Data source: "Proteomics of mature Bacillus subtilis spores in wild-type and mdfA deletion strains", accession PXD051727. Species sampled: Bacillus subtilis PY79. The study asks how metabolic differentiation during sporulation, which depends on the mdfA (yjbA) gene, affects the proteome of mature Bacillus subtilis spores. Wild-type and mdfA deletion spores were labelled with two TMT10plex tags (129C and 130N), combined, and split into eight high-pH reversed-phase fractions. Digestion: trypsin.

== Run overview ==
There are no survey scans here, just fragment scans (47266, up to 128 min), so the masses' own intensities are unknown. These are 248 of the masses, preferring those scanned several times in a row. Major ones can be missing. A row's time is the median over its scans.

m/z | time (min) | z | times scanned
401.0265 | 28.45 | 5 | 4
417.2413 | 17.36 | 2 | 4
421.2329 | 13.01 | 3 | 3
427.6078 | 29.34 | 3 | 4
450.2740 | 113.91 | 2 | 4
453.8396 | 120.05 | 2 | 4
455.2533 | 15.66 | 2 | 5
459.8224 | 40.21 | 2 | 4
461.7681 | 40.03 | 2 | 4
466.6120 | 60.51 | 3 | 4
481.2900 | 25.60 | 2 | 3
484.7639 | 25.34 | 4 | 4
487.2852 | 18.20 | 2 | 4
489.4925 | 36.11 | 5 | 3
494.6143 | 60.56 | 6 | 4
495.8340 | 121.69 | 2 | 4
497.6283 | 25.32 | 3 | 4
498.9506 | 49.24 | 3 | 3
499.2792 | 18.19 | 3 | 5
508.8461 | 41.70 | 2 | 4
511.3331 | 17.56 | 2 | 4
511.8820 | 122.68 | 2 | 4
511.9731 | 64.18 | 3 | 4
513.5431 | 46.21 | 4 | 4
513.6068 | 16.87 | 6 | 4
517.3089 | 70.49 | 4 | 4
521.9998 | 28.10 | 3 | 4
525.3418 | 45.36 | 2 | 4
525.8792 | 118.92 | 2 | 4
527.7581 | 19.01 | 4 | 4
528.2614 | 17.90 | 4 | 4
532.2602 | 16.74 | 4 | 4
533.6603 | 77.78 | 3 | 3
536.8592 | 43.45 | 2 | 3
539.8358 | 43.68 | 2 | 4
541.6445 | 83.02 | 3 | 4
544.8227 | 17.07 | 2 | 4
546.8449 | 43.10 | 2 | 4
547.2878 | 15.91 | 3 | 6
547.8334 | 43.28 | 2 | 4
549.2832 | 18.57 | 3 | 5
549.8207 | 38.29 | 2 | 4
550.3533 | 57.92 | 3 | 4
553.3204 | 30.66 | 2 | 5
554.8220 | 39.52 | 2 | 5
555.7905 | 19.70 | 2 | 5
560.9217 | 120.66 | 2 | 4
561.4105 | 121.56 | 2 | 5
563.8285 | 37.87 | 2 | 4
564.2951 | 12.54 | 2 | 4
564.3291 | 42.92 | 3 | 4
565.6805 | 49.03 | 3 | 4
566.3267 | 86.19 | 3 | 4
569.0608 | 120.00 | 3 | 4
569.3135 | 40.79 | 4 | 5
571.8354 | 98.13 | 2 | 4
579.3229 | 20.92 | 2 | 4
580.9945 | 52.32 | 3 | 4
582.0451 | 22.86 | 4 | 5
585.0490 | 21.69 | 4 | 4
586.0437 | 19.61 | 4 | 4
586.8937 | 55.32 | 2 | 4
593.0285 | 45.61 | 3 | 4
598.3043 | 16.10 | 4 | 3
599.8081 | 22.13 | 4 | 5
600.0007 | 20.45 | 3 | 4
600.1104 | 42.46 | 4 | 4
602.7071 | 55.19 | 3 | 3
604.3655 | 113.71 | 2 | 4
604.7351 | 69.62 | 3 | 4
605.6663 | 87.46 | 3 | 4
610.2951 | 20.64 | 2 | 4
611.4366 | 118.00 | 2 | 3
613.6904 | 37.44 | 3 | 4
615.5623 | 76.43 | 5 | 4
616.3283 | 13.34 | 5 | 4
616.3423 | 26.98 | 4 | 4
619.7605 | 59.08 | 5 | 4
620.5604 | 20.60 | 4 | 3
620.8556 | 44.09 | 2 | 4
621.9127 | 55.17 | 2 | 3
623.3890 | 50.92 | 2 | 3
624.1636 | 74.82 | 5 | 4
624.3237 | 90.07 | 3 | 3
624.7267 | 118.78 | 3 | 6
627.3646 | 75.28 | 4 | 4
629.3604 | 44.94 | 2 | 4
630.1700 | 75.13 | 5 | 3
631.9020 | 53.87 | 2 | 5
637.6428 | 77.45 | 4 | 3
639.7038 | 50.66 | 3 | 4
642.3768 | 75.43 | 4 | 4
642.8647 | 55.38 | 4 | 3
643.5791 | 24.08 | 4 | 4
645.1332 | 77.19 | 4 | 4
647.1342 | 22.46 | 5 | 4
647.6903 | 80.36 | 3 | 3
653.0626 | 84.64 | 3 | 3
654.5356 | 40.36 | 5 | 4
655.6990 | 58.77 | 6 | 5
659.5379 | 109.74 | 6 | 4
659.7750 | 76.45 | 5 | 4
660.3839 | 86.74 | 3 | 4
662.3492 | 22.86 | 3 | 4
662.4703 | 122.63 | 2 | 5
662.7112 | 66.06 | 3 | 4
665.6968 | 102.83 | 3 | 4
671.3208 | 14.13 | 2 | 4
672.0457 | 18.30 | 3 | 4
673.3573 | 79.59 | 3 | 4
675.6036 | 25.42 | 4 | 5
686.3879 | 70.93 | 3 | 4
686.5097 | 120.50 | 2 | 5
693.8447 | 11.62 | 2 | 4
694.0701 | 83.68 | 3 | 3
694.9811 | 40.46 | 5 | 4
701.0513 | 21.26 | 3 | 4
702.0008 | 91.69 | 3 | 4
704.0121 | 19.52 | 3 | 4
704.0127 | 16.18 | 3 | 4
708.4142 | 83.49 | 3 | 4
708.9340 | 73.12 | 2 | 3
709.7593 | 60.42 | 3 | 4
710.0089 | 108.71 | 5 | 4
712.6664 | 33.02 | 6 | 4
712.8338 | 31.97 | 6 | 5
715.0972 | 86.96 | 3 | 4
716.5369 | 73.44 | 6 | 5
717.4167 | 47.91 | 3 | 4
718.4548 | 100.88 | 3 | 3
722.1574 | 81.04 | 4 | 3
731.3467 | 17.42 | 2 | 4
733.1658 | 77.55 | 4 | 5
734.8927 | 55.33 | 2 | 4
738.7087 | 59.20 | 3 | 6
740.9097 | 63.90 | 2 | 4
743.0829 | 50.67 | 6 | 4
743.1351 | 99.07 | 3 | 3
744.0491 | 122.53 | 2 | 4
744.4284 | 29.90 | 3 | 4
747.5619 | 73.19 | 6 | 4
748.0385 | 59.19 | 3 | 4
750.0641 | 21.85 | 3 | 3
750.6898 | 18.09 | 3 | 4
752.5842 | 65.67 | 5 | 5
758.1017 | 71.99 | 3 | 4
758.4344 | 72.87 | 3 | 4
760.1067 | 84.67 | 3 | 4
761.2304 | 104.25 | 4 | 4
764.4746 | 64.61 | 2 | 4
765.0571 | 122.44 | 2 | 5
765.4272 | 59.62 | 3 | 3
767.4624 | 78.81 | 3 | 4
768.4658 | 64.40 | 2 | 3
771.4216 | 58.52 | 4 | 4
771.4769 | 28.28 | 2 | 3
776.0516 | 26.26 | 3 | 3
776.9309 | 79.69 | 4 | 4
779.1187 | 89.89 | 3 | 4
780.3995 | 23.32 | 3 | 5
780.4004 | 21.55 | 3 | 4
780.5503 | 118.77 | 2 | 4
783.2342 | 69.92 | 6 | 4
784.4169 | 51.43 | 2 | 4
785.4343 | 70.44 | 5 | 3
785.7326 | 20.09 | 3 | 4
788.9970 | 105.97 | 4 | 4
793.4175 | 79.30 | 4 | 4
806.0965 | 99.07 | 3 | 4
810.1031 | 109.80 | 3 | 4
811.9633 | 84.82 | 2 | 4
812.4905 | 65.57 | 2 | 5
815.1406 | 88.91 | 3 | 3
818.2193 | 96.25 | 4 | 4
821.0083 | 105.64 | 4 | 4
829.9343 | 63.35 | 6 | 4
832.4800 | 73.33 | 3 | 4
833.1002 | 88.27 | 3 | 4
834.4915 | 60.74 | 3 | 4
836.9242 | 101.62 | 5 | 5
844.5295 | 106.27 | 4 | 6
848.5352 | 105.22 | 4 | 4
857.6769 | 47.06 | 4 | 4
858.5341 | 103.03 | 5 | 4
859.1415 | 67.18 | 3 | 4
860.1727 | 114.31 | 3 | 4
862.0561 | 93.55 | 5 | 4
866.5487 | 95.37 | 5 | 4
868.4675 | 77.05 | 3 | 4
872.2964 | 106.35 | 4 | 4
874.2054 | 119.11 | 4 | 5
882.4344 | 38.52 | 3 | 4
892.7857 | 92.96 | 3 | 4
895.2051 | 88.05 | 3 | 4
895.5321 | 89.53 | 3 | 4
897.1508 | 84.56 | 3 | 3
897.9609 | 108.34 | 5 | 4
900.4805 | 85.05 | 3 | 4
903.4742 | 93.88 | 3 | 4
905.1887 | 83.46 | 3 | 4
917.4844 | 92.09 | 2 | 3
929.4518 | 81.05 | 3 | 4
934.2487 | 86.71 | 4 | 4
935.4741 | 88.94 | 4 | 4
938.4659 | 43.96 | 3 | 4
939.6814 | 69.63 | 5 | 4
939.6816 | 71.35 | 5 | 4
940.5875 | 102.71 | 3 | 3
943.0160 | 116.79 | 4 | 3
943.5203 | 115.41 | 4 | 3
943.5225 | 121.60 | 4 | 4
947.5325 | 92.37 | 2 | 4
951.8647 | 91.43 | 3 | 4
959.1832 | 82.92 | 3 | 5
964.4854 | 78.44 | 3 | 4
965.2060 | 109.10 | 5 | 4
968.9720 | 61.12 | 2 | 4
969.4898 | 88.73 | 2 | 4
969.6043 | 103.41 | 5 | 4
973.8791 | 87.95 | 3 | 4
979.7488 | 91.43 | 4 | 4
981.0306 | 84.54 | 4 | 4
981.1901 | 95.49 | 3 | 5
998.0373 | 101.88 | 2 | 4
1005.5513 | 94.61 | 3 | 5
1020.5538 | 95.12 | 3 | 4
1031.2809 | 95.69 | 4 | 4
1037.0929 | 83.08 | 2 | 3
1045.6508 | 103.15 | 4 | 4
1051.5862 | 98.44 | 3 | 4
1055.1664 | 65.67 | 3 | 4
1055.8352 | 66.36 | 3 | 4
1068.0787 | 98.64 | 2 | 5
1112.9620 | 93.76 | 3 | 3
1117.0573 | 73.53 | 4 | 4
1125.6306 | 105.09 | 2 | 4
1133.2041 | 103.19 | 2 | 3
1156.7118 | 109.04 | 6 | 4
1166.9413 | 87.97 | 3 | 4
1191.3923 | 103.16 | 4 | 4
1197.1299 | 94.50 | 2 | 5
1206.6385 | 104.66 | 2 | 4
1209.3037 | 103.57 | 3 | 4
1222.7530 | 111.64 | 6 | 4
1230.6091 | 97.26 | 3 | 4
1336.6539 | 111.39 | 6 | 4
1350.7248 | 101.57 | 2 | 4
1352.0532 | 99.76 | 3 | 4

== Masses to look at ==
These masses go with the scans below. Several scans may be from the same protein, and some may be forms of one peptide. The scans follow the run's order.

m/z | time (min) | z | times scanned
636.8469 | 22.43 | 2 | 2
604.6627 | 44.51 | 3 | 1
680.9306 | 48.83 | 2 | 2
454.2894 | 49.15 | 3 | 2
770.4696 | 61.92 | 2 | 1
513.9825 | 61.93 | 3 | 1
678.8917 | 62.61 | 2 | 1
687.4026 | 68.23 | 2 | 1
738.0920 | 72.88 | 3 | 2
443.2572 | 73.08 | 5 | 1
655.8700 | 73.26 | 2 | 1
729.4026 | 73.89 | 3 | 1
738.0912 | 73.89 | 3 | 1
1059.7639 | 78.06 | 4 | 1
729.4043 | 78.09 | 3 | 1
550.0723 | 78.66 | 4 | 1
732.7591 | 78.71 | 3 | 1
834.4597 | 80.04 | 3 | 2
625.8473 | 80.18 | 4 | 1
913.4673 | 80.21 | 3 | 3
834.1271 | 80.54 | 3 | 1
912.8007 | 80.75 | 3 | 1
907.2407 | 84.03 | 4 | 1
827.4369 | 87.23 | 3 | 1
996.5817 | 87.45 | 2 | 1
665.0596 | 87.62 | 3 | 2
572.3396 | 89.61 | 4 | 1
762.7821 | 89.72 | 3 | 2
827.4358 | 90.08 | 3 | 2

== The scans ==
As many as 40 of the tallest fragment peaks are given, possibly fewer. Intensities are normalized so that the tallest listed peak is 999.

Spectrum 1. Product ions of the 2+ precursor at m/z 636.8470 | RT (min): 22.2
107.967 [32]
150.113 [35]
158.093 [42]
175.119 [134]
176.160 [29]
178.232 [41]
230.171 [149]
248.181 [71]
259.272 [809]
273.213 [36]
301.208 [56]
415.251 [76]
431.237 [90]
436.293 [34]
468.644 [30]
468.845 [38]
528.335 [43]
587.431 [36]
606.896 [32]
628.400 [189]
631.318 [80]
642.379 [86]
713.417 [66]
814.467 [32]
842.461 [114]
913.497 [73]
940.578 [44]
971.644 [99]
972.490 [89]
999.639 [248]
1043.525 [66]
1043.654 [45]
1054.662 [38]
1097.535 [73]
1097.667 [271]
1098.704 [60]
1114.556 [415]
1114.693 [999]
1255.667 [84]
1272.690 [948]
Fragment assignments: y1-NH3+ (158.093) | y1+ (175.119) | tag ion (230.171) | a1+ (273.213) | b1+ (301.208) | b2+ (415.251) | y4+ (431.237) | b3+ (528.335) | y6+ (631.318) | b4+ (642.379) | b5+ (713.417) | a6+ (814.467) | b6+ (842.461) | b7+ (913.497) | y9+ (972.490) | precursor+ (1272.690)
Proposed sequence: [+229.1629]-ANLNAEAQGR
Confidence in the match: 99%
From: Uncharacterized protein YjqC (yjqC, O34423)

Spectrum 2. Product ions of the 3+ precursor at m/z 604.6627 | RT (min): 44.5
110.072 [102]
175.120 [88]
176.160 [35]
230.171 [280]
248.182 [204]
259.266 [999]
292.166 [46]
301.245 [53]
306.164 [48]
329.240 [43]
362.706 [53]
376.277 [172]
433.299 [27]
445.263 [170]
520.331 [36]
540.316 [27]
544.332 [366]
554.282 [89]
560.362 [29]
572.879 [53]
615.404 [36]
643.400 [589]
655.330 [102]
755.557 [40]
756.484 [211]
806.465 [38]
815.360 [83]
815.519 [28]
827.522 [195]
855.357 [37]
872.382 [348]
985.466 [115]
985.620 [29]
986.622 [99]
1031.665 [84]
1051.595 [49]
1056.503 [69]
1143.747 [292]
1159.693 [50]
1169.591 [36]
Fragment assignments: H immonium (110.072) | y1+ (175.120) | tag ion (230.171) | b2+ (445.263) | b3+ (544.332) | y5+ (554.282) | a4+ (615.404) | b4+ (643.400) | y6+ (655.330) | b5+ (756.484) | y7+ (815.360) | b6+ (827.522) | y8-NH3+ (855.357) | y8+ (872.382) | y9+ (985.466) | y10+ (1056.503) | y11+ (1169.591)
Proposed sequence: [+229.1629]-SQVVIAIGC[+57.0215]TGGQHR
Confidence in the match: 99%
From: Nucleotide-binding protein YvcJ (yvcJ, O06973)

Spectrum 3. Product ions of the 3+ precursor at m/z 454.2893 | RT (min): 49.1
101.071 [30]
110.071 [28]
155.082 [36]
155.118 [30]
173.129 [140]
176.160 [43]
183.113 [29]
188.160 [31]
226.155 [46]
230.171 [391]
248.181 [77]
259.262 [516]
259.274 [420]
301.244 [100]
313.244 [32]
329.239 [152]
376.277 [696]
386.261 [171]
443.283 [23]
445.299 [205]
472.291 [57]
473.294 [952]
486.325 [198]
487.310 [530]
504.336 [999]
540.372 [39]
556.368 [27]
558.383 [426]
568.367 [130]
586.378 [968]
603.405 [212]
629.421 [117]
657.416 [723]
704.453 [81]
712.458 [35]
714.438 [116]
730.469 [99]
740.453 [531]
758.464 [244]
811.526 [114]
Fragment assignments: Q immonium (101.071) | tag ion (230.171) | a1+ (301.244) | b1+ (329.239) | y1+ (376.277) | b2+ (386.261) | a3+ (445.299) | b3+ (473.294) | y2-H2O+ (486.325) | y2-NH3+ (487.310) | y2+ (504.336) | a4+ (558.383) | b4-H2O+ (568.367) | b4+ (586.378) | y3+ (603.405) | a5+ (629.421) | b5+ (657.416) | y4+ (704.453) | a6+ (730.469) | b6-H2O+ (740.453) | b6+ (758.464)
Proposed sequence: [+229.1629]-VGSLATVQK[+229.1629]
Confidence in the match: 99%
From: General stress protein 26 (ydaG, P80238)

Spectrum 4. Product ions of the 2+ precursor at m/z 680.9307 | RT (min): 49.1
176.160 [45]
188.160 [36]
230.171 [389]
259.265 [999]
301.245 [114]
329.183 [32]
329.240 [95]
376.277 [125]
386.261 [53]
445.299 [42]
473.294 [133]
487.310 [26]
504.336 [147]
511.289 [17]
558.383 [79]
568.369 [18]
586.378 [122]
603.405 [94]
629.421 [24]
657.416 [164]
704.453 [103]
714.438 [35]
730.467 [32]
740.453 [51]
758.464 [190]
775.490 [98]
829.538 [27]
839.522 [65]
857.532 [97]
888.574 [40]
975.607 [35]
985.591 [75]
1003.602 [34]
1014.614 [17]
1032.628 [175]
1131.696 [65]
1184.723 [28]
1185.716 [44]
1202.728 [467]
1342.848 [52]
Same neutral mass as scan 3, in a different charge state and at about the same time. The peaks in common include that scan's b3+, b4+, b5+, b6+, y1+, y2+, y3+ and y4+.
Fragment assignments: tag ion (230.171) | a1+ (301.245) | int(TVQ) (329.183) | b1+ (329.240) | y1+ (376.277) | b2+ (386.261) | a3+ (445.299) | b3+ (473.294) | y2-NH3+ (487.310) | y2+ (504.336) | a4+ (558.383) | b4-H2O+ (568.369) | b4+ (586.378) | y3+ (603.405) | a5+ (629.421) | b5+ (657.416) | y4+ (704.453) | a6+ (730.467) | b6-H2O+ (740.453) | b6+ (758.464) | y5+ (775.490) | a7+ (829.538) | b7-H2O+ (839.522) | b7+ (857.532) | y6+ (888.574) | y7+ (975.607) | b8+ (985.591) | y8-H2O+ (1014.614) | y8+ (1032.628)
Proposed sequence: [+229.1629]-VGSLATVQK[+229.1629]
Confidence in the match: 99%
From: General stress protein 26 (ydaG, P80238)

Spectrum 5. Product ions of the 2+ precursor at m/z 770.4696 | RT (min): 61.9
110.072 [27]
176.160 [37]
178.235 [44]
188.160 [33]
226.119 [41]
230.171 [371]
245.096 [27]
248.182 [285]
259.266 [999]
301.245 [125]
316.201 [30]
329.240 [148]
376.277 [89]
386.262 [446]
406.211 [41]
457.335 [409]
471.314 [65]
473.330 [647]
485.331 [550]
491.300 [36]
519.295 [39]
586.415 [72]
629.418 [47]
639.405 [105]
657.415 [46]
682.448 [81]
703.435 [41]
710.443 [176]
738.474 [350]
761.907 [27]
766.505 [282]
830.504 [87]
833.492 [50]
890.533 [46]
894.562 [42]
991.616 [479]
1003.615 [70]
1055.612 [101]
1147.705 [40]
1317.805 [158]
Fragment assignments: int(PGA) (226.119) | tag ion (230.171) | int(PM[+15.9949]) (245.096) | a1+ (301.245) | b1+ (329.240) | y1+ (376.277) | b2+ (386.262) | a3+ (457.335) | y2+ (473.330) | b3+ (485.331) | y3+ (586.415) | b5+ (639.405) | a6+ (682.448) | b6+ (710.443) | precursor-CH4SO++ (738.474) | y5-CH4SO+ (766.505) | y5+ (830.504) | b8-CH4SO+ (890.533) | y7-CH4SO+ (894.562) | y8-CH4SO+ (991.616) | b9-CH4SO+ (1003.615) | y8+ (1055.612) | y10-CH4SO+ (1147.705)
Proposed sequence: [+229.1629]-VGVPGAPM[+15.9949]LPK[+229.1629]
Confidence in the match: 98%
From: NAD-dependent malic enzyme 3 (malS, O34389)

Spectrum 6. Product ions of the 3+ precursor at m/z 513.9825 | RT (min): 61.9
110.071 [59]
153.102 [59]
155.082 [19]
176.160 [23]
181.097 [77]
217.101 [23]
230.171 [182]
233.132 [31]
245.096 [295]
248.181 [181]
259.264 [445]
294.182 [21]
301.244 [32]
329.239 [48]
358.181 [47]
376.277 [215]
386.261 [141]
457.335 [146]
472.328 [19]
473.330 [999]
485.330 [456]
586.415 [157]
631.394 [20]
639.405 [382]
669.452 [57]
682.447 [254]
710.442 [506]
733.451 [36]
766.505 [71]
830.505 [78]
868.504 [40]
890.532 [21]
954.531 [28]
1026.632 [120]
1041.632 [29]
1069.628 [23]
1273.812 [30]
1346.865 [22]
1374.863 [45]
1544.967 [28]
The same neutral mass as scan 5, in a different charge state and at about the same time. Recurring here: scan 5's b2+, b3+, b5+, b6+, y1+, y2+, y3+ and y5+.
Fragment assignments: int(PG) (155.082) | int(PM[+15.9949]-CO) (217.101) | tag ion (230.171) | int(PM[+15.9949]) (245.096) | a1+ (301.244) | b1+ (329.239) | int(PM[+15.9949]L) (358.181) | y1+ (376.277) | b2+ (386.261) | a3+ (457.335) | y2+ (473.330) | b3+ (485.330) | y3+ (586.415) | b5+ (639.405) | y4-CH4SO+ (669.452) | a6+ (682.447) | b6+ (710.442) | y4+ (733.451) | y5-CH4SO+ (766.505) | y5+ (830.505) | b8-CH4SO+ (890.532) | b8+ (954.531)
Proposed sequence: [+229.1629]-VGVPGAPM[+15.9949]LPK[+229.1629]
Confidence in the match: 99%
From: NAD-dependent malic enzyme 3 (malS, O34389)

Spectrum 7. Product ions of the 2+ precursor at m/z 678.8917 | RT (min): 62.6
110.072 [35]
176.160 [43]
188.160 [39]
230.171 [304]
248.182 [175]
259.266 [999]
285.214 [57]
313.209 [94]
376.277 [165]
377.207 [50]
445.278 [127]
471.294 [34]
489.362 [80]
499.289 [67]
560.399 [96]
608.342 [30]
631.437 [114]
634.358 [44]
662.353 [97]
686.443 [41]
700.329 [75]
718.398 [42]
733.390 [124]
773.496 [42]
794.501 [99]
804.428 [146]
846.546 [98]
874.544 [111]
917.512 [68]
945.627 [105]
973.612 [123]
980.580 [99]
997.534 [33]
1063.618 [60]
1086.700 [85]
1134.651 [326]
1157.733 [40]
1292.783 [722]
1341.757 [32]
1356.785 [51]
Fragment assignments: tag ion (230.171) | y1+ (376.277) | b1+ (377.207) | y2+ (489.362) | b2-CH4SO+ (499.289) | y3+ (560.399) | y4+ (631.437) | b3-CH4SO+ (662.353) | b4-CH4SO+ (733.390) | y5+ (794.501) | b5-CH4SO+ (804.428) | b6-CH4SO+ (917.512) | y6+ (980.580) | precursor+ (1356.785)
Proposed sequence: [+229.1629]-M[+15.9949]WYAAIK[+229.1629]
Confidence in the match: 90%
From: Uncharacterized protein YjqC (yjqC, O34423)

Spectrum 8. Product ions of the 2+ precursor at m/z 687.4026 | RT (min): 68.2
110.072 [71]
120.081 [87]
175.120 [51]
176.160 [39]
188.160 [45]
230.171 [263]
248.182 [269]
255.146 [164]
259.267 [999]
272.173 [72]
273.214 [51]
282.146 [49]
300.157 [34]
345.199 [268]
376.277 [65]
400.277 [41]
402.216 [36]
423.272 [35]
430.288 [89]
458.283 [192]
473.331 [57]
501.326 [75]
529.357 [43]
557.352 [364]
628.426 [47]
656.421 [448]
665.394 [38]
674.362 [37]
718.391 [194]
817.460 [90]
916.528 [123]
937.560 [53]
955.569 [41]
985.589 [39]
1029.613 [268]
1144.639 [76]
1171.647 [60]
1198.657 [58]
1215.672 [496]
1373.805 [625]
Fragment assignments: F immonium (120.081) | y1+ (175.120) | tag ion (230.171) | y2-NH3+ (255.146) | y2+ (272.173) | int(PTT-H2O) (282.146) | int(PTT) (300.157) | b1+ (345.199) | y3-NH3+ (402.216) | a2+ (430.288) | b2+ (458.283) | a3+ (529.357) | b3+ (557.352) | a4+ (628.426) | b4+ (656.421) | y6+ (718.391) | y7+ (817.460) | y8+ (916.528) | b7-H2O+ (937.560) | b7+ (955.569) | y9+ (1029.613) | precursor+ (1373.805)
Proposed sequence: [+229.1629]-DIVVPTTFPR
Confidence in the match: 99%
From: Uncharacterized protein YjqC (yjqC, O34423)

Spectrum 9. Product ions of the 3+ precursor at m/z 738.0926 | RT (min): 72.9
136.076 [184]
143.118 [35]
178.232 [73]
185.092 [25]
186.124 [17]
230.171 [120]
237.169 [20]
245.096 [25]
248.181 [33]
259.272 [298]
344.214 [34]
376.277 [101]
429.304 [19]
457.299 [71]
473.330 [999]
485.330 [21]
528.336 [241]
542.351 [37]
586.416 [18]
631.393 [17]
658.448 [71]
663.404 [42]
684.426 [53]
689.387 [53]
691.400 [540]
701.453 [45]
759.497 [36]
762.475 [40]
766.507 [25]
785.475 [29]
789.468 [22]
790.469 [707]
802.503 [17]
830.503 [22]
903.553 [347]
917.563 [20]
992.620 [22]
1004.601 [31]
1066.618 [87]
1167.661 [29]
Against scan 6, the neutral mass is about 672.33 Da heavier. Shared peaks include that scan's y1+, y2+, y3+ and y5+.
Fragment assignments: tag ion (230.171) | y2++ (237.169) | y1+ (376.277) | y2+ (473.330) | b3+ (485.330) | b4+ (542.351) | y3+ (586.416) | b5+ (689.387) | y5-CH4SO+ (766.507) | y5+ (830.503)
Proposed sequence: [+229.1629]-AIAGM[+15.9949]VNVGVPGAPM[+15.9949]LPK[+229.1629]
Confidence in the match: 90%
From: NAD-dependent malic enzyme 3 (malS, O34389)

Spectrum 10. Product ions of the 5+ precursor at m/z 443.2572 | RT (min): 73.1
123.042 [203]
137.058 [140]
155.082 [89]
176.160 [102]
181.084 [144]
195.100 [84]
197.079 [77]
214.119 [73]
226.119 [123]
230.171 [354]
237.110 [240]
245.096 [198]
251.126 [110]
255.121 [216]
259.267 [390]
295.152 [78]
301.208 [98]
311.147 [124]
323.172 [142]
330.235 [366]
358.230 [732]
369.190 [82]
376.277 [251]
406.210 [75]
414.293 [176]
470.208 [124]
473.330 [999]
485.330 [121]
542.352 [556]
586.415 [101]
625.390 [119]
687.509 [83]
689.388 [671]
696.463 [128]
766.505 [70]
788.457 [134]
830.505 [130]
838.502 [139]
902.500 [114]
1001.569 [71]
The same neutral mass as scan 9, in a different charge state and at about the same time. The peaks in common include scan 9's b3+, b4+, b5+, y1+, y2+, y3+ and y5+.
Fragment assignments: int(PG) (155.082) | int(VN) (214.119) | int(PGA) (226.119) | tag ion (230.171) | int(PM[+15.9949]) (245.096) | b1+ (301.208) | int(PGAP) (323.172) | y1+ (376.277) | b2+ (414.293) | int(PGAPM[+15.9949]) (470.208) | y2+ (473.330) | b3+ (485.330) | b4+ (542.352) | y3+ (586.415) | b5-CH4SO+ (625.390) | b5+ (689.388) | y5-CH4SO+ (766.505) | b6+ (788.457) | y5+ (830.505) | b7-CH4SO+ (838.502) | b7+ (902.500) | b8+ (1001.569)
Proposed sequence: [+229.1629]-AIAGM[+15.9949]VNVGVPGAPM[+15.9949]LPK[+229.1629]
Confidence in the match: 99%
From: NAD-dependent malic enzyme 3 (malS, O34389)

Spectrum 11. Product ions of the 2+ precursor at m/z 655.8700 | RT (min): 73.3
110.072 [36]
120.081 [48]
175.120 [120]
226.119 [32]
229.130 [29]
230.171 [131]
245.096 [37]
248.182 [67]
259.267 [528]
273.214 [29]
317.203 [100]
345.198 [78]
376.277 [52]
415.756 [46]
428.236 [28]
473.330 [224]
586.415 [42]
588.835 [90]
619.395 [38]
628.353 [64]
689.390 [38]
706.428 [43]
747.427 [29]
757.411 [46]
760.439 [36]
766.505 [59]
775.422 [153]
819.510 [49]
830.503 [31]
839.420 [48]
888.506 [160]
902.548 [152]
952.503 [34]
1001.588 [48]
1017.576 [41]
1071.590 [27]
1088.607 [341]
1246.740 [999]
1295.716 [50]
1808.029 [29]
Fragment assignments: F immonium (120.081) | y1+ (175.120) | y2-NH3+ (229.130) | tag ion (230.171) | a1+ (317.203) | b1+ (345.198) | b2-CH4SO+ (428.236) | y5+ (619.395) | b4-CH4SO+ (628.353) | y6+ (706.428) | b5-CH4SO+ (775.422) | y7+ (819.510) | b5+ (839.420) | b6-CH4SO+ (888.506) | y8-CH4SO+ (902.548) | b6+ (952.503) | b7-CH4SO+ (1001.588)
Proposed sequence: [+229.1629]-DM[+15.9949]LSFLIAR
Confidence in the match: 85%
From: Uncharacterized protein YjqC (yjqC, O34423) (or a close relative)

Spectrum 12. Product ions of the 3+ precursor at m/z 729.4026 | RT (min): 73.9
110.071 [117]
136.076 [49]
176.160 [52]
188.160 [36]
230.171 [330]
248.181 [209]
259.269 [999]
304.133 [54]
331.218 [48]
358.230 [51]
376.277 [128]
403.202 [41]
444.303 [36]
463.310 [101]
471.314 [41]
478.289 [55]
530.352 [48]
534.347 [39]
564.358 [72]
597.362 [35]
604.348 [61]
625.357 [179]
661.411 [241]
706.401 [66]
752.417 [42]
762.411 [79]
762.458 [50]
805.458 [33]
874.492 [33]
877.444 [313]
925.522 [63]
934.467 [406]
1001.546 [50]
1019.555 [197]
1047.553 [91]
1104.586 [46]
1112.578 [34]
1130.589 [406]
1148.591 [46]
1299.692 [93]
Fragment assignments: H immonium (110.071) | Y immonium (136.076) | tag ion (230.171) | b1+ (331.218) | y1+ (376.277) | y2+ (463.310) | b2+ (478.289) | y3+ (564.358) | a3+ (597.362) | b3+ (625.357) | y4+ (661.411) | b4+ (762.411) | y5+ (762.458) | b5+ (877.444) | y6+ (925.522) | b6+ (934.467) | a7+ (1019.555) | b7+ (1047.553) | b8-H2O+ (1130.589) | b8+ (1148.591)
Proposed sequence: [+229.1629]-TFFHDGLTIYTPTSK[+229.1629]
Confidence in the match: 99%
From: General stress protein 26 (ydaG, P80238)

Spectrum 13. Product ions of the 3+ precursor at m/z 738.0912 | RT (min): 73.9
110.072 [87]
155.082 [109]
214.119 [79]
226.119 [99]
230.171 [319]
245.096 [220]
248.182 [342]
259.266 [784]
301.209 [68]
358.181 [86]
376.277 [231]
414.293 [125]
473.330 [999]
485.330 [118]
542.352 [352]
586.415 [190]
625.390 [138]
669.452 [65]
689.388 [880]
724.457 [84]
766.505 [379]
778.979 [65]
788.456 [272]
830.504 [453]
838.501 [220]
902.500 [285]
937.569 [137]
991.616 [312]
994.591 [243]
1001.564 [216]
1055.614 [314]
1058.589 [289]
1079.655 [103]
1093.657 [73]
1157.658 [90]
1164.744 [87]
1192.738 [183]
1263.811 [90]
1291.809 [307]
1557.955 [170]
Same neutral mass as scan 10, in a different charge state. Shared peaks include scan 10's b5+, b6+, b7+, b8+, y1+, y2+, y3+ and y5+.
Fragment assignments: int(PG) (155.082) | int(VN) (214.119) | int(PGA) (226.119) | tag ion (230.171) | int(PM[+15.9949]) (245.096) | b1+ (301.209) | int(PM[+15.9949]L) (358.181) | y1+ (376.277) | b2+ (414.293) | y2+ (473.330) | b3+ (485.330) | b4+ (542.352) | y3+ (586.415) | b5-CH4SO+ (625.390) | y4-CH4SO+ (669.452) | b5+ (689.388) | b6-CH4SO+ (724.457) | y5-CH4SO+ (766.505) | b6+ (788.456) | y5+ (830.504) | b7-CH4SO+ (838.501) | b7+ (902.500) | b8-CH4SO+ (937.569) | y8-CH4SO+ (991.616) | b9-CH4SO+ (994.591) | b8+ (1001.564) | y8+ (1055.614) | b9+ (1058.589) | b10-CH4SO+ (1093.657) | b10+ (1157.658)
Proposed sequence: [+229.1629]-AIAGM[+15.9949]VNVGVPGAPM[+15.9949]LPK[+229.1629]
Confidence in the match: 99%
From: NAD-dependent malic enzyme 3 (malS, O34389)

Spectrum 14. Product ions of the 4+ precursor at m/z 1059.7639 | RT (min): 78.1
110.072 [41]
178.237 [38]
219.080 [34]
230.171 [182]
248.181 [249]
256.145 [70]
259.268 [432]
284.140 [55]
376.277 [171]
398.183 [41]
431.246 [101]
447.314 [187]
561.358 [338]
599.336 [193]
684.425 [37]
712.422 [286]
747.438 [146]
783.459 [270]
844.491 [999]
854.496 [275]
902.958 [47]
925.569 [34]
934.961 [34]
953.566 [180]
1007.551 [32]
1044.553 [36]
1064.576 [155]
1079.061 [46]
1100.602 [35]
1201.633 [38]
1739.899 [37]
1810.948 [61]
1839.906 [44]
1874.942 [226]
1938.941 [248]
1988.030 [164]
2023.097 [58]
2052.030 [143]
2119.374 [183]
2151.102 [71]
Fragment assignments: H immonium (110.072) | int(MS) (219.080) | tag ion (230.171) | int(PW-CO) (256.145) | int(PW) (284.140) | y1+ (376.277) | int(PWN) (398.183) | b2+ (431.246) | y2+ (447.314) | y3+ (561.358) | b4+ (599.336) | a5+ (684.425) | b5+ (712.422) | y4+ (747.438) | b6+ (783.459) | y5+ (844.491) | b7+ (854.496) | a8+ (925.569) | b8+ (953.566) | y6+ (1007.551) | y7+ (1064.576) | b17+ (1938.941) | b18+ (2052.030) | b19+ (2151.102)
Proposed sequence: [+229.1629]-SNPAIAAVMSGM[+31.9898]NPQHAIVSGLGAM[+15.9949]ASDSEGYPWNAK[+229.1629]
Confidence in the match: 20%
Runners-up: [+229.1629]-SNPAIAAVM[+31.9898]SGMNPQHAIVSGLGAM[+15.9949]ASDSEGYPWNAK[+229.1629] [15%]
The fragments leave the site open.
From: Uncharacterized protein YjqC (yjqC, O34423), if the peptide is right

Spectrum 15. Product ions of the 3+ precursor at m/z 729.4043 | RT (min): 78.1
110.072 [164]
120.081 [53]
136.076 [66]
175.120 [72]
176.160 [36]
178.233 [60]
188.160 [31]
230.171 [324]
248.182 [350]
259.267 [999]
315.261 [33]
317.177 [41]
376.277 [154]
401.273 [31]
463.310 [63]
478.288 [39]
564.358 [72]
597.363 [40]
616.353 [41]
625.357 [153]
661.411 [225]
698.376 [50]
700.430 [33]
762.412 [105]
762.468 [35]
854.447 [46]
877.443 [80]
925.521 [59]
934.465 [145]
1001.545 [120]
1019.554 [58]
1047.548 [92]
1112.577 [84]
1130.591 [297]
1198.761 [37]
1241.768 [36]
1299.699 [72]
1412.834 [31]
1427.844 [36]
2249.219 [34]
Same precursor as scan 12, but 4 min later. Shared peaks include that scan's b5+, b6+, b7+, y1+, y2+, y3+, y4+ and y6+.
Fragment assignments: H immonium (110.072) | F immonium (120.081) | Y immonium (136.076) | tag ion (230.171) | y1+ (376.277) | y2+ (463.310) | b2+ (478.288) | y3+ (564.358) | a3+ (597.363) | b3+ (625.357) | y4+ (661.411) | b4+ (762.412) | b5+ (877.443) | y6+ (925.521) | b6+ (934.465) | a7+ (1019.554) | b7+ (1047.548) | b8-H2O+ (1130.591)
Proposed sequence: [+229.1629]-TFFHDGLTIYTPTSK[+229.1629]
Confidence in the match: 99%
From: General stress protein 26 (ydaG, P80238)

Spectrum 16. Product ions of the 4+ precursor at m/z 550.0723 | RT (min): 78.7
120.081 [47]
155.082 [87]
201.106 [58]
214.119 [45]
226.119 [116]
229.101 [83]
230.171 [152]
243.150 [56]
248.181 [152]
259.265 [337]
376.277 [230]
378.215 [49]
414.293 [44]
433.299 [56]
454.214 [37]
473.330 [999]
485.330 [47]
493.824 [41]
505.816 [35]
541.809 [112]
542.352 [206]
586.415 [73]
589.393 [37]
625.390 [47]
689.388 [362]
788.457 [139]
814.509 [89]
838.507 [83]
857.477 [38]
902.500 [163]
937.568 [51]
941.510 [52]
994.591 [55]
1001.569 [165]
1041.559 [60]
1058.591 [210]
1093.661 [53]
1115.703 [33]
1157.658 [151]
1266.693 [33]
Fragment assignments: int(PG) (155.082) | int(PM-CO) (201.106) | int(VN) (214.119) | int(PGA) (226.119) | int(PM) (229.101) | tag ion (230.171) | y1+ (376.277) | b2+ (414.293) | int(PGAPM) (454.214) | y2+ (473.330) | b3+ (485.330) | b4+ (542.352) | y3+ (586.415) | b5-CH4SO+ (625.390) | b5+ (689.388) | b6+ (788.457) | y5+ (814.509) | b7-CH4SO+ (838.507) | b7+ (902.500) | b8-CH4SO+ (937.568) | b9-CH4SO+ (994.591) | b8+ (1001.569) | b9-NH3+ (1041.559) | b9+ (1058.591) | b10-CH4SO+ (1093.661) | b10+ (1157.658)
Proposed sequence: [+229.1629]-AIAGM[+15.9949]VNVGVPGAPMLPK[+229.1629] as its M+1 isotope
Confidence in the match: 99%
From: NAD-dependent malic enzyme 3 (malS, O34389)

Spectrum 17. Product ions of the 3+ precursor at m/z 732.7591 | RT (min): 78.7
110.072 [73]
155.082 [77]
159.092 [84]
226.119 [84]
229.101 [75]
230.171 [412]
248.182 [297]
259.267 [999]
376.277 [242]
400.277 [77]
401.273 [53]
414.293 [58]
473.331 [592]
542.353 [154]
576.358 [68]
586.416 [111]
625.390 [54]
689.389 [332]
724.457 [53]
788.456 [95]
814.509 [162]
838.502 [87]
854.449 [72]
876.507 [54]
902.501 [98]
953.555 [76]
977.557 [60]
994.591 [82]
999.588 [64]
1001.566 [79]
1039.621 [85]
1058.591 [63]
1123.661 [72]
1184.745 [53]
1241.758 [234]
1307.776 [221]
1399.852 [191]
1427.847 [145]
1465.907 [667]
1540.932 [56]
Against scan 10, this peptide measures about 15.99 Da lighter. Recurring here: scan 10's b4+, b5+, b6+, b7+, b8+, y1+, y2+ and y3+. Shifted by that mass: scan 10's y5+ to 814.509.
Fragment assignments: int(PGA) (226.119) | tag ion (230.171) | y1+ (376.277) | b2+ (414.293) | y2+ (473.331) | b4+ (542.353) | y3+ (586.416) | b5-CH4SO+ (625.390) | b5+ (689.389) | b6-CH4SO+ (724.457) | b6+ (788.456) | y5+ (814.509) | b7-CH4SO+ (838.502) | b7+ (902.501) | b9-CH4SO+ (994.591) | b8+ (1001.566) | y8+ (1039.621) | b9+ (1058.591)
Proposed sequence: [+229.1629]-AIAGM[+15.9949]VNVGVPGAPMLPK[+229.1629]
Confidence in the match: 99%
From: NAD-dependent malic enzyme 3 (malS, O34389)

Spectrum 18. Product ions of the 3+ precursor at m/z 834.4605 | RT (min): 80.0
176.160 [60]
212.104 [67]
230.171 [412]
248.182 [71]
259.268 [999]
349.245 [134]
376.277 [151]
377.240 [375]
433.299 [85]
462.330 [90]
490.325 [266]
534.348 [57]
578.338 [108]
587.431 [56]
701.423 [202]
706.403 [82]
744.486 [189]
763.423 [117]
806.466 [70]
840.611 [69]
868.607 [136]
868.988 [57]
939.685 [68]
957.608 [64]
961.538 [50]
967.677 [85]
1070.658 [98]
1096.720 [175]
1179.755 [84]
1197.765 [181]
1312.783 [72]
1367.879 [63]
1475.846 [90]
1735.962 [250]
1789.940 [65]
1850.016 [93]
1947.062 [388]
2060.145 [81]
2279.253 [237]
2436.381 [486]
Fragment assignments: tag ion (230.171) | a1+ (349.245) | y1+ (376.277) | b1+ (377.240) | y2+ (433.299) | a2+ (462.330) | b2+ (490.325) | y3+ (534.348) | b4+ (701.423) | y5+ (744.486) | b6+ (961.538) | y8-CH4SO+ (1070.658) | y10-CH4SO+ (1312.783) | y11-CH4SO+ (1475.846) | y13-CH4SO+ (1735.962) | y14-CH4SO+ (1850.016) | y15-CH4SO+ (1947.062) | y16-CH4SO+ (2060.145)
Proposed sequence: [+229.1629]-FLPNPYYIESM[+15.9949]RPLTGK[+229.1629] as its M+1 isotope
Confidence in the match: 99%
From: Nucleotide-binding protein YvcJ (yvcJ, O06973)

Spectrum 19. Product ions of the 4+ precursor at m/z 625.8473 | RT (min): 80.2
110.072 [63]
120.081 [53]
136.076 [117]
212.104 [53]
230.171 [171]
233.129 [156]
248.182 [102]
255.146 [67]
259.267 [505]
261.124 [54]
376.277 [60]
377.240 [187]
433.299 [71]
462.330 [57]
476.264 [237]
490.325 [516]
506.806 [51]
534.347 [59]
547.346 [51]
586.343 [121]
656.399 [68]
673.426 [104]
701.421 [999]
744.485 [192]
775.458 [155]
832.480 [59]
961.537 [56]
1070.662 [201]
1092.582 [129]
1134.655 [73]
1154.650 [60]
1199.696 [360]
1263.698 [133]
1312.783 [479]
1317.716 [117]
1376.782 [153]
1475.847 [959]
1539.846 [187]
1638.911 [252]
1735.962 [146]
Fragment assignments: F immonium (120.081) | Y immonium (136.076) | tag ion (230.171) | y1+ (376.277) | b1+ (377.240) | y2+ (433.299) | a2+ (462.330) | b2+ (490.325) | y3+ (534.347) | a4+ (673.426) | b4+ (701.421) | y5+ (744.485) | b6+ (961.537) | y8-CH4SO+ (1070.662) | y8+ (1134.655) | y9-CH4SO+ (1199.696) | y9+ (1263.698) | y10-CH4SO+ (1312.783) | y10+ (1376.782) | y11-CH4SO+ (1475.847) | y11+ (1539.846) | y12-CH4SO+ (1638.911) | y13-CH4SO+ (1735.962)
Proposed sequence: [+229.1629]-FLPNPYYIESM[+15.9949]RPLTGK[+229.1629]
Confidence in the match: 99%
From: Nucleotide-binding protein YvcJ (yvcJ, O06973)

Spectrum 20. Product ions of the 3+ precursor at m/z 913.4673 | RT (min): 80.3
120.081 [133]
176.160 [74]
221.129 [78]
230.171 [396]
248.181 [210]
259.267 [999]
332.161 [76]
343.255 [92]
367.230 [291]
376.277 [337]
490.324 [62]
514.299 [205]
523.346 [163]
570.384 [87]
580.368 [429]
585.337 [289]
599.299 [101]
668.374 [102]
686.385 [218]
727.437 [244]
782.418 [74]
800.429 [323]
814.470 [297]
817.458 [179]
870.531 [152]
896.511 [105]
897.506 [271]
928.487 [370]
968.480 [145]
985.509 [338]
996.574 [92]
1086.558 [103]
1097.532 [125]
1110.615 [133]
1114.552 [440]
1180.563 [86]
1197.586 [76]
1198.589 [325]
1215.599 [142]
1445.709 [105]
Fragment assignments: F immonium (120.081) | tag ion (230.171) | b1+ (367.230) | y1+ (376.277) | b2+ (514.299) | y2+ (523.346) | y3+ (580.368) | b3+ (585.337) | b9-H2O++ (599.299) | b4-H2O+ (668.374) | b4+ (686.385) | y4+ (727.437) | b5-H2O+ (782.418) | b5+ (800.429) | y5+ (814.470) | y6-CH4SO+ (897.506) | b6+ (928.487) | b7-NH3+ (968.480) | b7+ (985.509) | y7-CH4SO+ (996.574) | a8+ (1086.558) | b8-NH3+ (1097.532) | y8-CH4SO+ (1110.615) | b8+ (1114.552) | b9-H2O+ (1197.586) | b9-H2O+ iso1 (1198.589) | b9+ (1215.599) | b11-H2O+ (1445.709)
Proposed sequence: [+229.1629]-HFATNQGETFTVNVM[+15.9949]SFGFK[+229.1629] as its M+2 isotope
Confidence in the match: 95%
From: Nucleotide-binding protein YvcJ (yvcJ, O06973)

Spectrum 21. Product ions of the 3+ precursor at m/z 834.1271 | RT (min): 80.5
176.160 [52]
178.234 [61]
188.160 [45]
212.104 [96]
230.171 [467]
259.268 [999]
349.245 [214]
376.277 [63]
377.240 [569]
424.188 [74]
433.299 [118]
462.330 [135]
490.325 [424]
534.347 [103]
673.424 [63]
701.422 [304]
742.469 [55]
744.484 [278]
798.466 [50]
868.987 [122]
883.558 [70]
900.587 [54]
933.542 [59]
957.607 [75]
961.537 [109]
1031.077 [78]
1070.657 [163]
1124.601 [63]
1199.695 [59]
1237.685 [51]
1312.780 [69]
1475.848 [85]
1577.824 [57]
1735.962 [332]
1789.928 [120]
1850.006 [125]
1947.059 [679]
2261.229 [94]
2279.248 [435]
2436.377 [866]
The same neutral mass as scan 19, at another charge and at about the same time. Shared peaks include scan 19's b1+, b2+, b4+, b6+, y1+, y2+, y3+ and y5+.
Fragment assignments: tag ion (230.171) | a1+ (349.245) | y1+ (376.277) | b1+ (377.240) | int(PYY) (424.188) | y2+ (433.299) | a2+ (462.330) | b2+ (490.325) | y3+ (534.347) | a4+ (673.424) | b4+ (701.422) | y5+ (744.484) | b5+ (798.466) | y6-NH3+ (883.558) | y6+ (900.587) | a6+ (933.542) | b6+ (961.537) | y8-CH4SO+ (1070.657) | b7+ (1124.601) | y9-CH4SO+ (1199.695) | b8+ (1237.685) | y10-CH4SO+ (1312.780) | y11-CH4SO+ (1475.848) | y13-CH4SO+ (1735.962) | y14-CH4SO+ (1850.006) | y15-CH4SO+ (1947.059)
Proposed sequence: [+229.1629]-FLPNPYYIESM[+15.9949]RPLTGK[+229.1629]
Confidence in the match: 99%
From: Nucleotide-binding protein YvcJ (yvcJ, O06973)

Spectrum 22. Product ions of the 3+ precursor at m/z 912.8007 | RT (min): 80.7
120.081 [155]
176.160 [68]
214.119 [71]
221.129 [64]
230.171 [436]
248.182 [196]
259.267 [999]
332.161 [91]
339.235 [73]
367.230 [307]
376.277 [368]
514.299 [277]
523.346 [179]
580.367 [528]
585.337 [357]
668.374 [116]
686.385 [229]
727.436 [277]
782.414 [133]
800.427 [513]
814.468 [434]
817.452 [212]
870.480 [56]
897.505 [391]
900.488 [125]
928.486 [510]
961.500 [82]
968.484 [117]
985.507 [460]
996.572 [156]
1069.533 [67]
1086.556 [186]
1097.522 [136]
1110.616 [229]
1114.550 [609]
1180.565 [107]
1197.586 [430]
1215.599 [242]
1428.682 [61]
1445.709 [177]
Fragment assignments: F immonium (120.081) | int(VN) (214.119) | tag ion (230.171) | a1+ (339.235) | b1+ (367.230) | y1+ (376.277) | b2+ (514.299) | y2+ (523.346) | y3+ (580.367) | b3+ (585.337) | b4-H2O+ (668.374) | b4+ (686.385) | y4+ (727.436) | b5-H2O+ (782.414) | b5+ (800.427) | y5+ (814.468) | y6-CH4SO+ (897.505) | a6+ (900.488) | b6+ (928.486) | y6+ (961.500) | b7-NH3+ (968.484) | b7+ (985.507) | y7-CH4SO+ (996.572) | a8+ (1086.556) | b8-NH3+ (1097.522) | y8-CH4SO+ (1110.616) | b8+ (1114.550) | b9-H2O+ (1197.586) | b9+ (1215.599) | b11-H2O+ (1445.709)
Proposed sequence: [+229.1629]-HFATNQGETFTVNVM[+15.9949]SFGFK[+229.1629]
Confidence in the match: 99%
From: Nucleotide-binding protein YvcJ (yvcJ, O06973)

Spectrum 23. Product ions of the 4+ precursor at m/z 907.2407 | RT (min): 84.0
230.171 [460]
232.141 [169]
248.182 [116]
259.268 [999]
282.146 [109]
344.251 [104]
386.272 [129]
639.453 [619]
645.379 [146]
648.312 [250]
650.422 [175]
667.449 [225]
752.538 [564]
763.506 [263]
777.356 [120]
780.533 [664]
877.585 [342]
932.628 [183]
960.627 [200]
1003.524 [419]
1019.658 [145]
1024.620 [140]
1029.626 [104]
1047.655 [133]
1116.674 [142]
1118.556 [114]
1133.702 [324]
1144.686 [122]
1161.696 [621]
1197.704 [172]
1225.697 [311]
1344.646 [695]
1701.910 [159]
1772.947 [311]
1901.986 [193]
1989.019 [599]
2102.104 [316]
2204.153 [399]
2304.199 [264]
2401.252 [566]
Fragment assignments: tag ion (230.171) | y2+ (232.141) | b1+ (386.272) | a4+ (639.453) | int(SEAK[+229.1629]) (645.379) | y5+ (648.312) | b4-NH3+ (650.422) | b4+ (667.449) | a5+ (752.538) | b5-NH3+ (763.506) | y6+ (777.356) | b5+ (780.533) | b6+ (877.585) | b7-CH4SO+ (960.627) | y8+ (1003.524) | b7+ (1024.620) | b8-CH4SO+ (1047.655) | y9+ (1118.556) | b9-CH4SO+ (1161.696) | a9+ (1197.704) | b9+ (1225.697) | y11+ (1344.646) | y12+ (1701.910) | y13+ (1772.947) | y14+ (1901.986) | y15+ (1989.019) | y16+ (2102.104) | y18+ (2304.199) | y19+ (2401.252)
Proposed sequence: [+229.1629]-RPAILPM[+15.9949]SNPTTLSEAK[+229.1629]PEDLIEWTEGR
Confidence in the match: 99%
From: NAD-dependent malic enzyme 3 (malS, O34389)

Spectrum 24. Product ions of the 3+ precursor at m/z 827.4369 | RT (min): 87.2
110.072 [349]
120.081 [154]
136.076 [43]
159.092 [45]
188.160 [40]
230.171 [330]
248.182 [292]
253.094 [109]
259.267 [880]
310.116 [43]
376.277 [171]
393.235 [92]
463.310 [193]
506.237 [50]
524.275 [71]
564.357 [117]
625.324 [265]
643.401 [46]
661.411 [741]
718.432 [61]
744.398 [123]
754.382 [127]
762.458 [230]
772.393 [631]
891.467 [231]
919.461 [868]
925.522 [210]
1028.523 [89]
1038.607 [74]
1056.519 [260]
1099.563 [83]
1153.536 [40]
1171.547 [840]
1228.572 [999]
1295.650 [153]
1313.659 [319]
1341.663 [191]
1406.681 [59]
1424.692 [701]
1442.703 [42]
Against scan 15, the neutral mass is about 294.10 Da heavier. Shared peaks include that scan's y1+, y2+, y3+, y4+ and y6+. Shifted by that mass: scan 15's b2+ to 772.393 (b4+ here), b3+ to 919.461 (b5+ here), b4+ to 1056.519 (b6+ here), b5+ to 1171.547 (b7+ here), b6+ to 1228.572 (b8+ here).
Fragment assignments: H immonium (110.072) | F immonium (120.081) | Y immonium (136.076) | tag ion (230.171) | int(HD) (253.094) | int(HDG) (310.116) | y1+ (376.277) | b1+ (393.235) | y2+ (463.310) | b2+ (524.275) | y3+ (564.357) | b3+ (625.324) | y4-H2O+ (643.401) | y4+ (661.411) | a4+ (744.398) | b4-H2O+ (754.382) | y5+ (762.458) | b4+ (772.393) | a5+ (891.467) | b5+ (919.461) | y6+ (925.522) | a6+ (1028.523) | y7+ (1038.607) | b6+ (1056.519) | b7-H2O+ (1153.536) | b7+ (1171.547) | b8+ (1228.572) | a9+ (1313.659) | b9+ (1341.663) | b10-H2O+ (1424.692) | b10+ (1442.703)
Proposed sequence: [+229.1629]-YMTFFHDGLTIYTPTSK[+229.1629]
Confidence in the match: 99%
From: General stress protein 26 (ydaG, P80238)

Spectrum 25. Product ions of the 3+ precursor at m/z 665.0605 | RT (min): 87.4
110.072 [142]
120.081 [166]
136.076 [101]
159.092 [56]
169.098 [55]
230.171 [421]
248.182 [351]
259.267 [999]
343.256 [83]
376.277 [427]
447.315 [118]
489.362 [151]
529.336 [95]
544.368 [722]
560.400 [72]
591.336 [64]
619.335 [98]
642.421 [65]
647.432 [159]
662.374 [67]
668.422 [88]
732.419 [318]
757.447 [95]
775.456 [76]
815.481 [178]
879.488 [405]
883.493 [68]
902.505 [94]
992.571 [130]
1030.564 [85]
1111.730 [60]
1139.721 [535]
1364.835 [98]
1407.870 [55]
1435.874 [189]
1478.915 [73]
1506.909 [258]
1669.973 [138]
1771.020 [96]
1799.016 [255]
Fragment assignments: F immonium (120.081) | tag ion (230.171) | y1+ (376.277) | y2+ (447.315) | y3+ (544.368) | a3+ (591.336) | b3+ (619.335) | b4-CH4SO+ (668.422) | b4+ (732.419) | b5+ (879.488) | b6+ (992.571)
Proposed sequence: [+229.1629]-M[+15.9949]ELLFLGTGAGIPAK[+229.1629] as its M+1 isotope
Confidence in the match: 99%
From: Ribonuclease Z (rnz, P54548)

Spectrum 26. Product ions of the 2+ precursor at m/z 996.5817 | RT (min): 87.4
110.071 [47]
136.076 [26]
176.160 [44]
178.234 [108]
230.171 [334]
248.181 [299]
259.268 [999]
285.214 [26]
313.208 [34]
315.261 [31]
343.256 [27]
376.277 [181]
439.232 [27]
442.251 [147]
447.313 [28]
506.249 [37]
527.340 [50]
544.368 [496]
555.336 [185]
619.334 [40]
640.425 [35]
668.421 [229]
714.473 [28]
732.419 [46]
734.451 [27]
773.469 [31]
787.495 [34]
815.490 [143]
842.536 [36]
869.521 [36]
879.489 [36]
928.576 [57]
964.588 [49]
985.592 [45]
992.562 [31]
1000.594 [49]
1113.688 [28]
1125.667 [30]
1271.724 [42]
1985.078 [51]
Fragment assignments: tag ion (230.171) | y1+ (376.277) | b2-CH4SO+ (442.251) | y2+ (447.313) | b2+ (506.249) | y3-NH3+ (527.340) | y3+ (544.368) | b3-CH4SO+ (555.336) | b3+ (619.334) | y4-NH3+ (640.425) | b4-CH4SO+ (668.421) | y5+ (714.473) | b4+ (732.419) | b5-CH4SO+ (815.490) | y7+ (842.536) | b5+ (879.489) | b6-CH4SO+ (928.576) | precursor-CH4SO++ (964.588) | b7-CH4SO+ (985.592) | y9+ (1000.594) | y10+ (1113.688) | b11-CH4SO+ (1271.724)
Proposed sequence: [+229.1629]-M[+15.9949]ELLFLGTGAGIPAK[+229.1629]
Confidence in the match: 99%
From: Ribonuclease Z (rnz, P54548)

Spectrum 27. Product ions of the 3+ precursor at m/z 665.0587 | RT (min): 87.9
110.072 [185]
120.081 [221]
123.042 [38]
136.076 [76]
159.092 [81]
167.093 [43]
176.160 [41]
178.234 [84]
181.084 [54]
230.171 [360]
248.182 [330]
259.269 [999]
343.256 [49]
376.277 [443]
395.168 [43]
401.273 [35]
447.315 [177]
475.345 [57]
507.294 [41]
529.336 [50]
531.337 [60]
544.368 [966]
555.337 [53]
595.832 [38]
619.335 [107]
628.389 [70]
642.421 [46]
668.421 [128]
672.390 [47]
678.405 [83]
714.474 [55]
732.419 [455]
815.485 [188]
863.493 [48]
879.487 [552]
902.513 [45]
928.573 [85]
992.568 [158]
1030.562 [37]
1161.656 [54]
Fragment assignments: F immonium (120.081) | tag ion (230.171) | y1+ (376.277) | y2+ (447.315) | y3+ (544.368) | b3-CH4SO+ (555.337) | b3+ (619.335) | b4-CH4SO+ (668.421) | y5+ (714.474) | b4+ (732.419) | b5-CH4SO+ (815.485) | b5+ (879.487) | b6-CH4SO+ (928.573) | b6+ (992.568)
Proposed sequence: [+229.1629]-M[+15.9949]ELLFLGTGAGIPAK[+229.1629] as its M+1 isotope
Confidence in the match: 99%
From: Ribonuclease Z (rnz, P54548)

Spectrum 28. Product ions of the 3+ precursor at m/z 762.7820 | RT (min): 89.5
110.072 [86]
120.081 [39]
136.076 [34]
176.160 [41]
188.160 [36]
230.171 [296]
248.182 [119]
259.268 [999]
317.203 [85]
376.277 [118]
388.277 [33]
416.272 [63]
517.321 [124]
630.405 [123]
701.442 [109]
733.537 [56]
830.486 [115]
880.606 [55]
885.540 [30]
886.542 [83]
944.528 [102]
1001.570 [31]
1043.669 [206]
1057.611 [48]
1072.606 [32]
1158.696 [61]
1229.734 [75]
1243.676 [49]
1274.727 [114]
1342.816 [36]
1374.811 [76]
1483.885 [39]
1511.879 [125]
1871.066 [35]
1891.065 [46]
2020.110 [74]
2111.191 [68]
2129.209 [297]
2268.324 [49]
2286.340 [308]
Fragment assignments: F immonium (120.081) | Y immonium (136.076) | tag ion (230.171) | b1+ (317.203) | y1+ (376.277) | a2+ (388.277) | b2+ (416.272) | b3+ (517.321) | b4+ (630.405) | b5+ (701.442) | y2+ (733.537) | b6+ (830.486) | y3+ (880.606) | b7+ (944.528) | y4+ (1043.669) | b8+ (1057.611) | y5+ (1158.696) | y6+ (1229.734) | b10+ (1243.676) | y7+ (1342.816) | y12+ (1871.066) | precursor+ (2286.340)
Proposed sequence: [+229.1629]-SVTLAENLADYFK[+229.1629]K[+229.1629]
Confidence in the match: 99%
From: Nucleotide-binding protein YvcJ (yvcJ, O06973)

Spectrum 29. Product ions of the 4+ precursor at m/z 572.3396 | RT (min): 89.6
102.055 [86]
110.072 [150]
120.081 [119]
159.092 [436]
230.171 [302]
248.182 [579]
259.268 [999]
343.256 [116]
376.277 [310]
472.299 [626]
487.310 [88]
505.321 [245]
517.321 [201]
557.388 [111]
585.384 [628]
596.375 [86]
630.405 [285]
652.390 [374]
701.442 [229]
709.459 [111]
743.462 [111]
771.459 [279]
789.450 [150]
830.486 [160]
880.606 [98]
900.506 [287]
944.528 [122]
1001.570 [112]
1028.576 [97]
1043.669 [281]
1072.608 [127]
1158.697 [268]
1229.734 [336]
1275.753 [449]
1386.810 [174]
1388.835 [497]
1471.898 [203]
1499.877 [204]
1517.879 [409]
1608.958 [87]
The same neutral mass as scan 28, in a different charge state and at about the same time. The peaks in common include scan 28's b5+, b6+, b7+, y1+, y3+, y4+, y5+ and y6+.
Fragment assignments: E immonium (102.055) | F immonium (120.081) | tag ion (230.171) | y1+ (376.277) | b3+ (517.321) | b4+ (630.405) | b5+ (701.442) | b6+ (830.486) | y3+ (880.606) | b7+ (944.528) | y4+ (1043.669) | y5+ (1158.697) | y6+ (1229.734)
Proposed sequence: [+229.1629]-SVTLAENLADYFK[+229.1629]K[+229.1629]
Confidence in the match: 99%
From: Nucleotide-binding protein YvcJ (yvcJ, O06973)

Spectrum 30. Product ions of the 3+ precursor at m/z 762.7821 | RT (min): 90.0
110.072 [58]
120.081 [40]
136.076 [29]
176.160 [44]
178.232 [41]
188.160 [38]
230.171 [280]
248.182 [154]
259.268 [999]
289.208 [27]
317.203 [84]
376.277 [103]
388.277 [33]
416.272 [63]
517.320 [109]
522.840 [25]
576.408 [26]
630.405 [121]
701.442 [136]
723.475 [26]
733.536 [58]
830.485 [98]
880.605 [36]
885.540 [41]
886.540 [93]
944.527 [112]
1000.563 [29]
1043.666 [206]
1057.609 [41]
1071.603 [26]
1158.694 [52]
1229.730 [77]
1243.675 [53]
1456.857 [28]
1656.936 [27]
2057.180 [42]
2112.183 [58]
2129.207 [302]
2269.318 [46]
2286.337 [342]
Same precursor as scan 28. The peaks in common include that scan's b8+, b10+, y1+, y2+, y3+, y4+, y5+ and y6+.
Fragment assignments: F immonium (120.081) | Y immonium (136.076) | tag ion (230.171) | a1+ (289.208) | b1+ (317.203) | y1+ (376.277) | a2+ (388.277) | b2+ (416.272) | b3+ (517.320) | b4+ (630.405) | b5+ (701.442) | y2+ (733.536) | b6+ (830.485) | y3+ (880.605) | b7+ (944.527) | y4+ (1043.666) | b8+ (1057.609) | y5+ (1158.694) | y6+ (1229.730) | b10+ (1243.675) | y8+ (1456.857) | y10+ (1656.936) | precursor+ (2286.337)
Proposed sequence: [+229.1629]-SVTLAENLADYFK[+229.1629]K[+229.1629]
Confidence in the match: 99%
From: Nucleotide-binding protein YvcJ (yvcJ, O06973)

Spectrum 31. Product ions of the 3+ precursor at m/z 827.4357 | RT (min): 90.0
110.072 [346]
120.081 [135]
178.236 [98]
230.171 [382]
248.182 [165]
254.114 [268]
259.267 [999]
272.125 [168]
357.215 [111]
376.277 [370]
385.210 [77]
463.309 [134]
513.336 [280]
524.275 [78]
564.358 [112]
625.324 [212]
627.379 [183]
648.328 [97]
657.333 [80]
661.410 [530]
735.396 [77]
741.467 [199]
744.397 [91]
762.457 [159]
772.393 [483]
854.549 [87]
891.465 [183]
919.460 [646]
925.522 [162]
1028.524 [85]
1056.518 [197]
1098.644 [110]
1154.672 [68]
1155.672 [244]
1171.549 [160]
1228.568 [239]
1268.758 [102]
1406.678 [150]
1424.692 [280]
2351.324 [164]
The same precursor as scan 24, but 3 min later. The peaks in common include scan 24's b7+, b8+, y1+, y2+, y3+, y4+, y5+ and y6+.
Fragment assignments: H immonium (110.072) | F immonium (120.081) | tag ion (230.171) | y1+ (376.277) | y2+ (463.309) | b2+ (524.275) | y3+ (564.358) | b3+ (625.324) | y4+ (661.410) | a4+ (744.397) | y5+ (762.457) | b4+ (772.393) | a5+ (891.465) | b5+ (919.460) | y6+ (925.522) | a6+ (1028.524) | b6+ (1056.518) | b7+ (1171.549) | b8+ (1228.568) | b10-H2O+ (1424.692)
Proposed sequence: [+229.1629]-YMTFFHDGLTIYTPTSK[+229.1629]
Confidence in the match: 99%
From: General stress protein 26 (ydaG, P80238)

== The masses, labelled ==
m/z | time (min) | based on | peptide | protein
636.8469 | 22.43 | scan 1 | [+229.1629]-ANLNAEAQGR | yjqC
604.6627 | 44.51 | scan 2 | [+229.1629]-SQVVIAIGC[+57.0215]TGGQHR | yvcJ
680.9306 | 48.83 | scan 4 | [+229.1629]-VGSLATVQK[+229.1629] | ydaG
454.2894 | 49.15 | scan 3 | [+229.1629]-VGSLATVQK[+229.1629] | ydaG
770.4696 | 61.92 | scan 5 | [+229.1629]-VGVPGAPM[+15.9949]LPK[+229.1629] | malS
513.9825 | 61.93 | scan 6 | [+229.1629]-VGVPGAPM[+15.9949]LPK[+229.1629] | malS
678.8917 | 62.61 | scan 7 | [+229.1629]-M[+15.9949]WYAAIK[+229.1629] | yjqC
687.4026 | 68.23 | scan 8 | [+229.1629]-DIVVPTTFPR | yjqC
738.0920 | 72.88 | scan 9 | [+229.1629]-AIAGM[+15.9949]VNVGVPGAPM[+15.9949]LPK[+229.1629] | malS
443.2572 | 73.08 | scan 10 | [+229.1629]-AIAGM[+15.9949]VNVGVPGAPM[+15.9949]LPK[+229.1629] | malS
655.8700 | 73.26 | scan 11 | [+229.1629]-DM[+15.9949]LSFLIAR | yjqC (or a close relative)
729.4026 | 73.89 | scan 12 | [+229.1629]-TFFHDGLTIYTPTSK[+229.1629] | ydaG
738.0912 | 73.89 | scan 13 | [+229.1629]-AIAGM[+15.9949]VNVGVPGAPM[+15.9949]LPK[+229.1629] | malS
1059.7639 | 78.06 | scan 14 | [+229.1629]-SNPAIAAVMSGM[+31.9898]NPQHAIVSGLGAM[+15.9949]ASDSEGYPWNAK[+229.1629] (only a guess) | yjqC, if the peptide is right
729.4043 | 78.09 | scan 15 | [+229.1629]-TFFHDGLTIYTPTSK[+229.1629] | ydaG
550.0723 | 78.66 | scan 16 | [+229.1629]-AIAGM[+15.9949]VNVGVPGAPMLPK[+229.1629] as its M+1 isotope | malS
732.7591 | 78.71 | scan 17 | [+229.1629]-AIAGM[+15.9949]VNVGVPGAPMLPK[+229.1629] | malS
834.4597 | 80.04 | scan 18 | [+229.1629]-FLPNPYYIESM[+15.9949]RPLTGK[+229.1629] as its M+1 isotope | yvcJ
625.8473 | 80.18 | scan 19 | [+229.1629]-FLPNPYYIESM[+15.9949]RPLTGK[+229.1629] | yvcJ
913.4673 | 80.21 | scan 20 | [+229.1629]-HFATNQGETFTVNVM[+15.9949]SFGFK[+229.1629] as its M+2 isotope | yvcJ
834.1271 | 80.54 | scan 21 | [+229.1629]-FLPNPYYIESM[+15.9949]RPLTGK[+229.1629] | yvcJ
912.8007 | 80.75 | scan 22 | [+229.1629]-HFATNQGETFTVNVM[+15.9949]SFGFK[+229.1629] | yvcJ
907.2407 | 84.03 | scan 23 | [+229.1629]-RPAILPM[+15.9949]SNPTTLSEAK[+229.1629]PEDLIEWTEGR | malS
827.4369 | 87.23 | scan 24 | [+229.1629]-YMTFFHDGLTIYTPTSK[+229.1629] | ydaG
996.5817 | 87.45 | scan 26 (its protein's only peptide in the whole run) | [+229.1629]-M[+15.9949]ELLFLGTGAGIPAK[+229.1629] | rnz (rests on one peptide)
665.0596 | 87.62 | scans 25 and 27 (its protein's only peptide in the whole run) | [+229.1629]-M[+15.9949]ELLFLGTGAGIPAK[+229.1629] as its M+1 isotope | rnz (rests on one peptide)
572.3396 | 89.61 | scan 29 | [+229.1629]-SVTLAENLADYFK[+229.1629]K[+229.1629] | yvcJ
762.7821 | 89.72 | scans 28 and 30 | [+229.1629]-SVTLAENLADYFK[+229.1629]K[+229.1629] | yvcJ
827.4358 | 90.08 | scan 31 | [+229.1629]-YMTFFHDGLTIYTPTSK[+229.1629] | ydaG

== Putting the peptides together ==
- Scans 1, 7, 8 and 11: 4 peptides of Uncharacterized protein YjqC (yjqC, O34423). These scans cover residues 145-154, 171-179, 186-192 and 200-209 of its 278 residues. 1 of the peptides could also come from a close relative. Scan 14 may belong here too.
- Scans 2, 18, 19, 20, 21, 22, 28, 29 and 30: 4 peptides of Nucleotide-binding protein YvcJ (yvcJ, O06973). These scans cover residues 162-181, 196-212 and 250-278 of its 295 residues.
- Scans 3, 4, 12, 15, 24 and 31: 3 peptides of General stress protein 26 (ydaG, P80238). These scans cover residues 19-27 and 34-50 of its 140 residues.
- Scans 5, 6, 9, 10, 13, 16, 17 and 23: 3 peptides of NAD-dependent malic enzyme 3 (malS, O34389). These scans cover residues 415-442 and 498-515 of its 566 residues.